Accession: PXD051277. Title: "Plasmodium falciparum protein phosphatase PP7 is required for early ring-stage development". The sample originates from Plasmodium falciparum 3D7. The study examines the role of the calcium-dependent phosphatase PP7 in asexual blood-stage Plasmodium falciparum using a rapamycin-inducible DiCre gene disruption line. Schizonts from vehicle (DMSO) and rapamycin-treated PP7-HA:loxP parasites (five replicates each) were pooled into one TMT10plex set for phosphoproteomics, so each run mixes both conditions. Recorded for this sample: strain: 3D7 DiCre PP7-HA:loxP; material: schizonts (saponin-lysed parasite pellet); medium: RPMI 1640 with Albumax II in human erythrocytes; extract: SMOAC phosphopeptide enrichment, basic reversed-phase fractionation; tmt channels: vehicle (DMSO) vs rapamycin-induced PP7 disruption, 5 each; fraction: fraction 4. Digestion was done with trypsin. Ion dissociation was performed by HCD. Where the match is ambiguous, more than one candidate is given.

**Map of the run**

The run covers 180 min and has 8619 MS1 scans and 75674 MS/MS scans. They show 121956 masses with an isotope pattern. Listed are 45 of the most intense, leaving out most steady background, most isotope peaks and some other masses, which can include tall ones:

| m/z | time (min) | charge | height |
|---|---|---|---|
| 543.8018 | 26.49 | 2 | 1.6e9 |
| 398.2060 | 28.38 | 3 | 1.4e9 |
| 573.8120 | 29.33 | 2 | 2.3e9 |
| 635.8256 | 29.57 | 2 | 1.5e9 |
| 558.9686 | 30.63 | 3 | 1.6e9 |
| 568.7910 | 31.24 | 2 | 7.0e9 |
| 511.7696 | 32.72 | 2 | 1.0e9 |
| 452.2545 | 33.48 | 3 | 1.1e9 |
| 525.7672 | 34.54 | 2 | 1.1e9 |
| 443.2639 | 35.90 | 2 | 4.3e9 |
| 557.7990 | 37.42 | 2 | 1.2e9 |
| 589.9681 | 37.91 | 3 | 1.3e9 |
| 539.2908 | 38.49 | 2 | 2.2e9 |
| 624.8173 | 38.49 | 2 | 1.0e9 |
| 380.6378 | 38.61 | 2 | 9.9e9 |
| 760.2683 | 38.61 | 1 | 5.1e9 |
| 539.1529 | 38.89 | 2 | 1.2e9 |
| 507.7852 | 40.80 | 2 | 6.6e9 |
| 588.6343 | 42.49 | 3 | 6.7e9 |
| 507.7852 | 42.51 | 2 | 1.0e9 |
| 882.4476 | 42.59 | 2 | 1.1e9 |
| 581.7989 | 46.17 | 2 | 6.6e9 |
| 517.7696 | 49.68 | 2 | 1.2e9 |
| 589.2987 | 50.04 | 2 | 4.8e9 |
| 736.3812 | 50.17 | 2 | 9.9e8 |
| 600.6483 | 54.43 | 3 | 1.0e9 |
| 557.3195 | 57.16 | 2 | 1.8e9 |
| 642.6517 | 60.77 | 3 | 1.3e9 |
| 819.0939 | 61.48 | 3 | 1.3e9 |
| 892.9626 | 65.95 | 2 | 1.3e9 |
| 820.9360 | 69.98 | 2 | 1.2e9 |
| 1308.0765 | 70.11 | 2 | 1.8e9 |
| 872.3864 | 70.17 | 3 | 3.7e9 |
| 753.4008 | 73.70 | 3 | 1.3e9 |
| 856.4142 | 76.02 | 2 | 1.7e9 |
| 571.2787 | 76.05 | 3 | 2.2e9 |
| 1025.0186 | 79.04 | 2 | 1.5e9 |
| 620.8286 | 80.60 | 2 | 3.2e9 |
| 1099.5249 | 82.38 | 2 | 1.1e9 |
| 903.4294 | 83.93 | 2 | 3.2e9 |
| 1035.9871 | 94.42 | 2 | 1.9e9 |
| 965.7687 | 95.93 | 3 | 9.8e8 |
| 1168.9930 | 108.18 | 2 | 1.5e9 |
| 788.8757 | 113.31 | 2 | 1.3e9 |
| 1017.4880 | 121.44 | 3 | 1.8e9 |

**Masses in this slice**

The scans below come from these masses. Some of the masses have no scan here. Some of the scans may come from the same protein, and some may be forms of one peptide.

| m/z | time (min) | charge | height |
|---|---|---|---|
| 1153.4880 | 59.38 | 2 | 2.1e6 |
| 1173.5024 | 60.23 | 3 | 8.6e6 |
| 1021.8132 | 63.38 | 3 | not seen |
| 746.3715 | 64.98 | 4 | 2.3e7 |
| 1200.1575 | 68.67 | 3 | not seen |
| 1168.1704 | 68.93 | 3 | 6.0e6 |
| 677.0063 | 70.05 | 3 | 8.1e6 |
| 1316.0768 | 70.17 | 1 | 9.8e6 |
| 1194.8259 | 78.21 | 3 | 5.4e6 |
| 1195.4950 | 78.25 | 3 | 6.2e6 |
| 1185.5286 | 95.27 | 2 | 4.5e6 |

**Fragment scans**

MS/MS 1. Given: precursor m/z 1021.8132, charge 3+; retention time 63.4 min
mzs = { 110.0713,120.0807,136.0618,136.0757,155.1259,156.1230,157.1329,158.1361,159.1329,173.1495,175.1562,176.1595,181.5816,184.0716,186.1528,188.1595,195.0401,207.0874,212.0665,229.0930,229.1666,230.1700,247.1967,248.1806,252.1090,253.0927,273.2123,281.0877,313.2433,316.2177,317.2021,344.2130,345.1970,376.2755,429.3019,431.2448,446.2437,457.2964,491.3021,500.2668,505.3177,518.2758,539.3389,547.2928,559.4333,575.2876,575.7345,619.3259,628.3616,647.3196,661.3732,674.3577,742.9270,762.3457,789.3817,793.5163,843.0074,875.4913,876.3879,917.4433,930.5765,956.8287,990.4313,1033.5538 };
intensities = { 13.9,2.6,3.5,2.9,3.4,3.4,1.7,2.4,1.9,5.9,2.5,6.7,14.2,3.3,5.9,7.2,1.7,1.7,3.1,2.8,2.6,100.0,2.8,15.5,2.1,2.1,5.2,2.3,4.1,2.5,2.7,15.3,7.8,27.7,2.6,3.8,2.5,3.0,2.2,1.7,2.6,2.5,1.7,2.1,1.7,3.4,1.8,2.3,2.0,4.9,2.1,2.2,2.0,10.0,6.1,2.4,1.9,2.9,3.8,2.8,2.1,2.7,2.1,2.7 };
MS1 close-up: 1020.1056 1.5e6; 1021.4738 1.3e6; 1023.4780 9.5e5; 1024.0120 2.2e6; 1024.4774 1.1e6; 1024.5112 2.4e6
Rank 1: (tmt)-DTEVDQINNK(tmt)ES(ph)DIT(ph)NHDK(tmt) at M+1
Estimated confidence: weak
Next best: (tmt)-DTEVDQINNK(tmt)ES(ph)DIT(ph)N(deam)HDK(tmt), very weak; (tmt)-DTEVDQIN(deam)NK(tmt)ES(ph)DIT(ph)NHDK(tmt), very weak; (tmt)-DTEVDQINN(deam)K(tmt)ES(ph)DIT(ph)NHDK(tmt), very weak
The 1 Da shift has two readings: isotope or deamidation.
From: Uncharacterized protein (PF3D7_0824800, Q8IB82)
Matched peaks under the best match: 376.2755 is y1; 491.3021 is y2; 628.3616 is y3; 345.1970 is b1; 446.2437 is b2; 575.2876 is b3; 674.3577 is b4; 789.3817 is b5; 917.4433 is b6; 317.2021 is a1; 547.2928 is a3; 110.0713 is H immonium; 230.1700 is cleaved tag

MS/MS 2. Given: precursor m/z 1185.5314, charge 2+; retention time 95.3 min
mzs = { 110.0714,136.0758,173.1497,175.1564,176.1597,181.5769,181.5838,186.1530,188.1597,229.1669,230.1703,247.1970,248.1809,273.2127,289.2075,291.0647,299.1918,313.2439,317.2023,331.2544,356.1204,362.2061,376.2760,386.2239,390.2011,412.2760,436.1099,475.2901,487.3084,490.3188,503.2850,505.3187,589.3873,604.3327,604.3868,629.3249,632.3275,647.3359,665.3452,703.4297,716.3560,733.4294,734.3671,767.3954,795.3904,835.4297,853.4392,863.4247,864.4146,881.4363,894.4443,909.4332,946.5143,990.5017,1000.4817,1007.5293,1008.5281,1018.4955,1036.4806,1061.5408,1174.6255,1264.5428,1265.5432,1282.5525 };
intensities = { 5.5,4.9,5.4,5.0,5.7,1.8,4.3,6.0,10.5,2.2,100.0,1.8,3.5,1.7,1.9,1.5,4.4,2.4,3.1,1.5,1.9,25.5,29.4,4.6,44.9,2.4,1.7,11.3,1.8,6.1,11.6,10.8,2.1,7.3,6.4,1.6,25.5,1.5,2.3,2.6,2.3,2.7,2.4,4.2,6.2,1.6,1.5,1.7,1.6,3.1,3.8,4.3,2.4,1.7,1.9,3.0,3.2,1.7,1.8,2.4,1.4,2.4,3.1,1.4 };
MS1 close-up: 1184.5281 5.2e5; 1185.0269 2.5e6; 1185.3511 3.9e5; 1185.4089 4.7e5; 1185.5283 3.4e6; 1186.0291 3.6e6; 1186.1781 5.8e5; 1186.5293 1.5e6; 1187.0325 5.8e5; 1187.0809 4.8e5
Rank 1: (tmt)-SS(ph)FNS(ph)FHLDNENVNK(tmt)
Estimated confidence: weak
Next best: (tmt)-S(ph)SFNS(ph)FHLDNENVNK(tmt), very weak
These differ only in where the modification sits.
From: Uncharacterized protein (PF3D7_0824800, Q8IB82)
Matched peaks under the best match: 376.2760 is y1; 490.3188 is y2; 589.3873 is y3; 703.4297 is y4; 946.5143 is y6; 1061.5408 is y7; 1174.6255 is y8; 317.2023 is b1; 386.2239 is b2-H3PO4; 647.3359 is b4-H3PO4; 289.2075 is a1; 110.0714 is H immonium; 230.1703 is cleaved tag

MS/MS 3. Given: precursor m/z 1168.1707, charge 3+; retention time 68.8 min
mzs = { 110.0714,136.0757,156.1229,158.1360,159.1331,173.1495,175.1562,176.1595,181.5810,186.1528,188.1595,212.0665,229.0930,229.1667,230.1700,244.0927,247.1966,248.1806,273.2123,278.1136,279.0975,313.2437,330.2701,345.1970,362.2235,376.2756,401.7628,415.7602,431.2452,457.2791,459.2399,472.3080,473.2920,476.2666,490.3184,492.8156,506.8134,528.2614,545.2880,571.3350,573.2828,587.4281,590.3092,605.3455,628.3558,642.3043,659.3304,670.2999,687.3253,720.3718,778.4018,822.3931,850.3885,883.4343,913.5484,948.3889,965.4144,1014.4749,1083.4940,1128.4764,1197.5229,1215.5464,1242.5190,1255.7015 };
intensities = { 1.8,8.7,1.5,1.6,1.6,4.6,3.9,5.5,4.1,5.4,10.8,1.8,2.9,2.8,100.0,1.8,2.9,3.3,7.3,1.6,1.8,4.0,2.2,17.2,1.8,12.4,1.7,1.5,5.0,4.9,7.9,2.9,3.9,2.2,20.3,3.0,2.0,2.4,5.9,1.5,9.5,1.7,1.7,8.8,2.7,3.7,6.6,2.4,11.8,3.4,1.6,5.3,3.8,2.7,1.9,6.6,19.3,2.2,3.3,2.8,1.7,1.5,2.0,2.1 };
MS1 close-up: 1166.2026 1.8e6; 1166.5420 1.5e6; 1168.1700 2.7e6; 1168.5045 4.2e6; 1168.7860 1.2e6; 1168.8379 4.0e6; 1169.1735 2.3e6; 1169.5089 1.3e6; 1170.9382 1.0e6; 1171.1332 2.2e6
Rank 1: (tmt)-DNNNYDYNENS(ph)YDK(tmt)NSMYDDNK(tmt)
Estimated confidence: very weak
Next best: (tmt)-DNNNYDYNENSY(ph)DK(tmt)NSMYDDNK(tmt), very weak; (tmt)-DNNNYDYNENSYDK(tmt)NS(ph)MYDDNK(tmt), very weak
These differ only in where the modification sits.
From: Uncharacterized protein (PF3D7_0824800, Q8IB82)
Matched peaks under the best match: 376.2756 is y1; 490.3184 is y2; 605.3455 is y3; 720.3718 is y4; 883.4343 is y5; 1014.4749 is y6; 1215.5464 is y8; 345.1970 is b1; 459.2399 is b2; 573.2828 is b3; 687.3253 is b4; 850.3885 is b5; 965.4144 is b6; 1128.4764 is b7; 1242.5190 is b8; 472.3080 is y2-H2O; 473.2920 is y2-NH3; 1083.4940 is y7-H2O; 778.4018 is y9-NH3++; 670.2999 is b4-NH3; 948.3889 is b6-NH3; 431.2452 is a2; 545.2880 is a3; 659.3304 is a4; 822.3931 is a5; 229.0930 is NN internal; 244.0927 is NE internal; 278.1136 is NY internal; 279.0975 is YD internal; 136.0757 is Y immonium; 230.1700 is cleaved tag

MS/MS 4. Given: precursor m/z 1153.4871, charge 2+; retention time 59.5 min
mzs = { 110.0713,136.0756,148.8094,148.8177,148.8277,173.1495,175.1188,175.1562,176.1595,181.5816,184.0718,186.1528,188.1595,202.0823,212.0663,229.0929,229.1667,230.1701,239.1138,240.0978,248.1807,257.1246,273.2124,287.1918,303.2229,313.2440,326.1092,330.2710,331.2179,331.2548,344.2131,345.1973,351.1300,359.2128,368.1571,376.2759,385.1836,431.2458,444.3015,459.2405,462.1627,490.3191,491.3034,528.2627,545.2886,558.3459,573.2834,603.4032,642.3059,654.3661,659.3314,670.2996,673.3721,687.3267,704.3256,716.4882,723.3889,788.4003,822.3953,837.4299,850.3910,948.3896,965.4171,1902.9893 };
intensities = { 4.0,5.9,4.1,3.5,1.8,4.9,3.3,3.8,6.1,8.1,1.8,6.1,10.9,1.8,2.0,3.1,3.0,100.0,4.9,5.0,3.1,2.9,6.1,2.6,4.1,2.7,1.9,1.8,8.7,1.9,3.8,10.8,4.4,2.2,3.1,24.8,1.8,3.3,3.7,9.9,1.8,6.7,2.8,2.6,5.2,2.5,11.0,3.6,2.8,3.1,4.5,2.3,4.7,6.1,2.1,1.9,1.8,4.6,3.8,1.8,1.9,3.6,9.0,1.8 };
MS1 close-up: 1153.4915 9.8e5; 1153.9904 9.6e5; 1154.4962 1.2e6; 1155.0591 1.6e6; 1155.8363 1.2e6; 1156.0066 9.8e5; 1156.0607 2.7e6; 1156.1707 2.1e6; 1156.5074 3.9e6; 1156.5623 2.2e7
Rank 1: (tmt)-DNNNYDYNENS(ph)YDK(tmt)
Estimated confidence: strong
Next best: (tmt)-DNNNYDY(ph)NENSYDK(tmt), very weak
These differ only in where the modification sits.
From: Uncharacterized protein (PF3D7_0824800, Q8IB82)
Matched peaks under the best match: 376.2759 is y1; 491.3034 is y2; 654.3661 is y3; 345.1973 is b1; 459.2405 is b2; 573.2834 is b3; 687.3267 is b4; 850.3910 is b5; 965.4171 is b6; 723.3889 is y4-H3PO4; 837.4299 is y5-H3PO4; 670.2996 is b4-NH3; 948.3896 is b6-NH3; 431.2458 is a2; 545.2886 is a3; 659.3314 is a4; 822.3953 is a5; 136.0756 is Y immonium; 230.1701 is cleaved tag

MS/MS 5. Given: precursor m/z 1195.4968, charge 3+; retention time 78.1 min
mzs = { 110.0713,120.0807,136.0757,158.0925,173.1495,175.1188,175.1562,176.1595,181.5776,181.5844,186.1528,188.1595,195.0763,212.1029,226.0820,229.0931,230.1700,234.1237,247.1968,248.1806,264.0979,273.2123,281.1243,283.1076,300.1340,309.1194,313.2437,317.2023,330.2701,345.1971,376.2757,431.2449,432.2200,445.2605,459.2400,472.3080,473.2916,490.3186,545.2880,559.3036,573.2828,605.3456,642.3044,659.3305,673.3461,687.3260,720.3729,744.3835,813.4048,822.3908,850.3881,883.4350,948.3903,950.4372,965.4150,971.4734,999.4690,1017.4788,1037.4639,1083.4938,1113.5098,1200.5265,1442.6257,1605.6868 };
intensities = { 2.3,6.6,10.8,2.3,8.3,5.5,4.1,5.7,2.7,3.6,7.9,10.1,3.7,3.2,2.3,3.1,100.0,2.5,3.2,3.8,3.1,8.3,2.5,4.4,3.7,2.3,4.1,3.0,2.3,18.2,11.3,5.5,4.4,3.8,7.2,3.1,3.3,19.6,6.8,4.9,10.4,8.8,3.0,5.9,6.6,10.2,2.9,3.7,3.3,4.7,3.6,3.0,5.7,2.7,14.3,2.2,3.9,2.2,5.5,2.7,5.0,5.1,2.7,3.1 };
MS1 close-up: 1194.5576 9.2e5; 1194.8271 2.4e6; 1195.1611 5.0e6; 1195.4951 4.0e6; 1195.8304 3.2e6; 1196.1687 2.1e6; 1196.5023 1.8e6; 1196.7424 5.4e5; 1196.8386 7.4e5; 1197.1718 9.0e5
Rank 1: (tmt)-DNNNYDY(ph)NENSYDK(tmt)NS(ph)MYDDNK(tmt) at M+2
Estimated confidence: very weak
Next best: (tmt)-DNNNYDYNENS(ph)YDK(tmt)NS(ph)MYDDNK(tmt) at M+2, very weak; (tmt)-DNNNYDYNENSY(ph)DK(tmt)NS(ph)MYDDNK(tmt) at M+2, very weak; (tmt)-DNNNYDY(ph)NENS(ph)YDK(tmt)NSMYDDNK(tmt) at M+2, very weak
These differ only in where the modification sits.
From: Uncharacterized protein (PF3D7_0824800, Q8IB82)
Matched peaks under the best match: 376.2757 is y1; 490.3186 is y2; 605.3456 is y3; 720.3729 is y4; 883.4350 is y5; 345.1971 is b1; 459.2400 is b2; 573.2828 is b3; 687.3260 is b4; 850.3881 is b5; 965.4150 is b6; 472.3080 is y2-H2O; 473.2916 is y2-NH3; 1083.4938 is y7-H3PO4; 1017.4788 is y13-H3PO4++; 948.3903 is b6-NH3; 317.2023 is a1; 431.2449 is a2; 545.2880 is a3; 659.3305 is a4; 822.3908 is a5; 136.0757 is Y immonium; 230.1700 is cleaved tag

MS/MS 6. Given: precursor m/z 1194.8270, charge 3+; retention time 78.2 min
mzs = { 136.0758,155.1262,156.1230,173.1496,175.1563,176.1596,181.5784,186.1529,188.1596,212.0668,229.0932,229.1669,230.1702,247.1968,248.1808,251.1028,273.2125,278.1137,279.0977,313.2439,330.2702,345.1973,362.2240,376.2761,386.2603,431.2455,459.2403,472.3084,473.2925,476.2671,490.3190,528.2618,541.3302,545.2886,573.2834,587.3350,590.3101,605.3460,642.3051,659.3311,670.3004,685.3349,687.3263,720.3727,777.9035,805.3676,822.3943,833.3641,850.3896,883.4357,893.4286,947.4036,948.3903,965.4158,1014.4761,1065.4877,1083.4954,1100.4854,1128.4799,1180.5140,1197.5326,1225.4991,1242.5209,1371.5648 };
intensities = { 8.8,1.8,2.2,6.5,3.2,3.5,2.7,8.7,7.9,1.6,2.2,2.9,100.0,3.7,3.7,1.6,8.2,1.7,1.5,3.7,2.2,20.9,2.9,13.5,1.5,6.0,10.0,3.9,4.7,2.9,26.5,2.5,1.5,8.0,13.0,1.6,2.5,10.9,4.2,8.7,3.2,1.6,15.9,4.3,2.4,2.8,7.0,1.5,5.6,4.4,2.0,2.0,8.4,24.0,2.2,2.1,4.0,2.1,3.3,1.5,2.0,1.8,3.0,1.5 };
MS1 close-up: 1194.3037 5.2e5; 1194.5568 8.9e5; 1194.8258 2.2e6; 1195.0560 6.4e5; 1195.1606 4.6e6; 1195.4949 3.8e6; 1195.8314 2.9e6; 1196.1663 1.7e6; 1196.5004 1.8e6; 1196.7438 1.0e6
Compared with scan 4, this peptide measures about 1276.50 Da heavier. The peaks in common include that scan's b1, b2, b3, b4, b5, b6 and y1.
Rank 1: (tmt)-DNNNYDYNENS(ph)YDK(tmt)NS(ph)MYDDNK(tmt)
Estimated confidence: moderate
Next best: (tmt)-DNNNYDYNENSY(ph)DK(tmt)NS(ph)MYDDNK(tmt), very weak
These differ only in where the modification sits.
From: Uncharacterized protein (PF3D7_0824800, Q8IB82)
Matched peaks under the best match: 376.2761 is y1; 490.3190 is y2; 605.3460 is y3; 720.3727 is y4; 883.4357 is y5; 1014.4761 is y6; 345.1973 is b1; 459.2403 is b2; 573.2834 is b3; 687.3263 is b4; 850.3896 is b5; 965.4158 is b6; 1128.4799 is b7; 1242.5209 is b8; 1371.5648 is b9; 472.3084 is y2-H2O; 473.2925 is y2-NH3; 587.3350 is y3-H2O; 1083.4954 is y7-H3PO4; 1197.5326 is y8-H3PO4; 777.9035 is y9-H3PO4++; 670.3004 is b4-NH3; 833.3641 is b5-NH3; 947.4036 is b6-H2O; 948.3903 is b6-NH3; 1225.4991 is b8-NH3; 431.2455 is a2; 545.2886 is a3; 659.3311 is a4; 822.3943 is a5; 1100.4854 is a7; 229.0932 is NN internal; 251.1028 is YD-CO internal; 278.1137 is NY internal; 279.0977 is YD internal; 136.0758 is Y immonium; 230.1702 is cleaved tag

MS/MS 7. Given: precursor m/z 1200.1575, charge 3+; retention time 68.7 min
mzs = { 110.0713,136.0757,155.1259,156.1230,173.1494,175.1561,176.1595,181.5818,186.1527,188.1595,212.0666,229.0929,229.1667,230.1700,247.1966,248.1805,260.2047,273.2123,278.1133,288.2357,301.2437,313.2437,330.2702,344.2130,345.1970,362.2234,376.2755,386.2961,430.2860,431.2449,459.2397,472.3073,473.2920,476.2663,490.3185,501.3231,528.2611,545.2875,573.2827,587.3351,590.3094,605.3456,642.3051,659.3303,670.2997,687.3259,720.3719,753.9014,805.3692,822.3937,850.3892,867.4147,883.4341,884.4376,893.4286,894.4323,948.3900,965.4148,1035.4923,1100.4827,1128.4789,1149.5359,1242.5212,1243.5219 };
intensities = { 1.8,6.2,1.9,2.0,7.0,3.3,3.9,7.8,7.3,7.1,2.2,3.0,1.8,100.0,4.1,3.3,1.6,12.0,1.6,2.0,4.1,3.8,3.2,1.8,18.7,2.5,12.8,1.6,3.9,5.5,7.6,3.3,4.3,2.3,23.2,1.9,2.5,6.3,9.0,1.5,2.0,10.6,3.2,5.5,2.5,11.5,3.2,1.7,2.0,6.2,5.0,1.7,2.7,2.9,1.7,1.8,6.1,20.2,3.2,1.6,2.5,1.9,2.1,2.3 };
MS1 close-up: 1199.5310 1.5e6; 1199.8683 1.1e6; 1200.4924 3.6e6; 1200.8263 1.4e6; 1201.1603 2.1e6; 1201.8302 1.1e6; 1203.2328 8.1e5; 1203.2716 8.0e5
Rank 1: (tmt)-DNNNYDYNENS(ph)YDK(tmt)NS(ph)M(ox)YDDNK(tmt)
Estimated confidence: weak
Next best: (tmt)-DNNNYDYNENSY(ph)DK(tmt)NS(ph)M(ox)YDDNK(tmt), very weak; (tmt)-DNNNYDYNENS(ph)Y(ph)DK(tmt)NSM(ox)YDDNK(tmt), very weak
These differ only in where the modification sits.
From: Uncharacterized protein (PF3D7_0824800, Q8IB82)
Matched peaks under the best match: 376.2755 is y1; 490.3185 is y2; 605.3456 is y3; 720.3719 is y4; 883.4341 is y5; 345.1970 is b1; 459.2397 is b2; 573.2827 is b3; 687.3259 is b4; 850.3892 is b5; 965.4148 is b6; 1128.4789 is b7; 1242.5212 is b8; 472.3073 is y2-H2O; 473.2920 is y2-NH3; 587.3351 is y3-H2O; 670.2997 is b4-NH3; 948.3900 is b6-NH3; 431.2449 is a2; 545.2875 is a3; 659.3303 is a4; 822.3937 is a5; 1100.4827 is a7; 136.0757 is Y immonium; 230.1700 is cleaved tag; 884.4376 is y5 isotope; 1243.5219 is b8 isotope

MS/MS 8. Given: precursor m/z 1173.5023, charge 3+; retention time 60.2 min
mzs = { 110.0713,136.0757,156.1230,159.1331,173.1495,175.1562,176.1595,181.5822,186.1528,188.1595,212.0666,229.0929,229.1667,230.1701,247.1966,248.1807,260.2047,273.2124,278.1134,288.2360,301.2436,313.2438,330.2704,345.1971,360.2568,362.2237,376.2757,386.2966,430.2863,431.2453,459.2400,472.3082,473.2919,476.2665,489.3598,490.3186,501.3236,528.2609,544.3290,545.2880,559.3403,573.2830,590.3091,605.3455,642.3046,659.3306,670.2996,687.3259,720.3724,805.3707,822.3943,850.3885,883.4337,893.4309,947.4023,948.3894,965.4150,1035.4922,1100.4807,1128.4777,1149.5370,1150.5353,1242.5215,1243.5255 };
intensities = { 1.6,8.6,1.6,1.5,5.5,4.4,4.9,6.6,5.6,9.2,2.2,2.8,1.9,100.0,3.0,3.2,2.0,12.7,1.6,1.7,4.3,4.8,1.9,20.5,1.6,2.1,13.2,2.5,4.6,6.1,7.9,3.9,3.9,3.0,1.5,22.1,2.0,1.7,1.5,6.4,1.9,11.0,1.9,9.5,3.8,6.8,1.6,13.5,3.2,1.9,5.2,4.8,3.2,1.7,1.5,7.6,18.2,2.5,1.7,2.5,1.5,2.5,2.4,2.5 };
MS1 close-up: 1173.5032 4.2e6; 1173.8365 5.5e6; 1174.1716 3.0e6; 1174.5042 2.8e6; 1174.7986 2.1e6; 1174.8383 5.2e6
Rank 1: (tmt)-DNNNYDYNENSY(ph)DK(tmt)NSM(ox)YDDNK(tmt)
Estimated confidence: weak
Next best: (tmt)-DNNNYDYNENSYDK(tmt)NS(ph)M(ox)YDDNK(tmt), very weak; (tmt)-DNNNYDYNENS(ph)YDK(tmt)NSM(ox)YDDNK(tmt), very weak
These differ only in where the modification sits.
From: Uncharacterized protein (PF3D7_0824800, Q8IB82)
Matched peaks under the best match: 376.2757 is y1; 490.3186 is y2; 605.3455 is y3; 720.3724 is y4; 883.4337 is y5; 345.1971 is b1; 459.2400 is b2; 573.2830 is b3; 687.3259 is b4; 850.3885 is b5; 965.4150 is b6; 1128.4777 is b7; 1242.5215 is b8; 472.3082 is y2-H2O; 473.2919 is y2-NH3; 1100.4807 is y7-NH3; 670.2996 is b4-NH3; 947.4023 is b6-H2O; 948.3894 is b6-NH3; 431.2453 is a2; 545.2880 is a3; 659.3306 is a4; 822.3943 is a5; 229.0929 is NN internal; 278.1134 is NY internal; 559.3403 is K(tmt)NS internal; 136.0757 is Y immonium; 230.1701 is cleaved tag; 1243.5255 is b8 isotope

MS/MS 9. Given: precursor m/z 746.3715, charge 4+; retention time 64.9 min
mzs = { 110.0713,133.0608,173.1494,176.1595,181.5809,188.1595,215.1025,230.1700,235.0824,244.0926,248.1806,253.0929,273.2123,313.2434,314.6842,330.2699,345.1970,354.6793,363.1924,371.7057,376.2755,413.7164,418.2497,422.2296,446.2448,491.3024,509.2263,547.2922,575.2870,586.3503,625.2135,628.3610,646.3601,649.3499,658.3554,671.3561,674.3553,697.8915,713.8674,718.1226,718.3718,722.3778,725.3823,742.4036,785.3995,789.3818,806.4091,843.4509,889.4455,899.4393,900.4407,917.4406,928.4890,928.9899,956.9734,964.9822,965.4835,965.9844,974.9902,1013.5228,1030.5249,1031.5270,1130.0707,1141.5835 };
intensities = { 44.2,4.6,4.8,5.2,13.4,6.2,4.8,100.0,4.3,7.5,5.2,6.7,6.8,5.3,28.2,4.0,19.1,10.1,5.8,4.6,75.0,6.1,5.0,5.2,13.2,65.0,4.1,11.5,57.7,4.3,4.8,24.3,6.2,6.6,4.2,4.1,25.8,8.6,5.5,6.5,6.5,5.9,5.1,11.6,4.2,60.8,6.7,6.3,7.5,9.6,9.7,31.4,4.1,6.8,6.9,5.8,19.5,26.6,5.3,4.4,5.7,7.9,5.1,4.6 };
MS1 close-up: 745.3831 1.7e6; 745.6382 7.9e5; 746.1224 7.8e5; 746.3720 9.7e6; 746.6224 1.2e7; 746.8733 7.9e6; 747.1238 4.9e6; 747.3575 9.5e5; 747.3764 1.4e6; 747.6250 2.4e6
Rank 1: (tmt)-DTEVDQINNK(tmt)ES(ph)DITNHDK(tmt)
Estimated confidence: very strong
From: Uncharacterized protein (PF3D7_0824800, Q8IB82)
Matched peaks: 376.2755 is y1; 491.3024 is y2; 628.3610 is y3; 314.6842 is y3++; 742.4036 is y4; 371.7057 is y4++; 843.4509 is y5; 422.2296 is y5++; 345.1970 is b1; 446.2448 is b2; 575.2870 is b3; 674.3553 is b4; 789.3818 is b5; 917.4406 is b6; 1030.5249 is b7; 725.3823 is y4-NH3; 363.1924 is y4-NH3++; 413.7164 is y5-NH3++; 964.9822 is b13-H3PO4++; 418.2497 is a2; 547.2922 is a3; 646.3601 is a4; 889.4455 is a6; 215.1025 is VD internal; 244.0926 is DQ internal; 253.0929 is HD internal; 586.3503 is NNK(tmt) internal; 110.0713 is H immonium; 230.1700 is cleaved tag

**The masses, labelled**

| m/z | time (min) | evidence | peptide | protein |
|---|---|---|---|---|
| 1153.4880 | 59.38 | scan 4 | (tmt)-DNNNYDYNENS(ph)YDK(tmt) (site uncertain) | Uncharacterized protein (Q8IB82) |
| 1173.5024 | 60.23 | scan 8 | (tmt)-DNNNYDYNENSY(ph)DK(tmt)NSM(ox)YDDNK(tmt) (site uncertain) | Uncharacterized protein (Q8IB82) |
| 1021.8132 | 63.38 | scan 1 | (tmt)-DTEVDQINNK(tmt)ES(ph)DIT(ph)NHDK(tmt) at M+1 (uncertain) | Uncharacterized protein (Q8IB82) |
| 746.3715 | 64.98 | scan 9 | (tmt)-DTEVDQINNK(tmt)ES(ph)DITNHDK(tmt) | Uncharacterized protein (Q8IB82) |
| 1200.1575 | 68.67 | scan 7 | (tmt)-DNNNYDYNENS(ph)YDK(tmt)NS(ph)M(ox)YDDNK(tmt) (site uncertain) | Uncharacterized protein (Q8IB82) |
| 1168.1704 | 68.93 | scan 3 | (tmt)-DNNNYDYNENS(ph)YDK(tmt)NSMYDDNK(tmt) (site uncertain) | Uncharacterized protein (Q8IB82) |
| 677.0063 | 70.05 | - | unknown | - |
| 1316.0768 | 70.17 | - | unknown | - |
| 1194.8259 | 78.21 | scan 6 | (tmt)-DNNNYDYNENS(ph)YDK(tmt)NS(ph)MYDDNK(tmt) (site uncertain) | Uncharacterized protein (Q8IB82) |
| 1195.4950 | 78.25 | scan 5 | (tmt)-DNNNYDY(ph)NENSYDK(tmt)NS(ph)MYDDNK(tmt) at M+2 (site uncertain) | Uncharacterized protein (Q8IB82) |
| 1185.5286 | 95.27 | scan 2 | (tmt)-SS(ph)FNS(ph)FHLDNENVNK(tmt) (site uncertain) | Uncharacterized protein (Q8IB82) |

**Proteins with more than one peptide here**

- Scans 1, 2, 3, 4, 5, 6, 7, 8 and 9: 4 peptides of Uncharacterized protein (PF3D7_0824800, Q8IB82). These scans cover residues 30-51, 77-91 and 400-418 of its 1276 residues.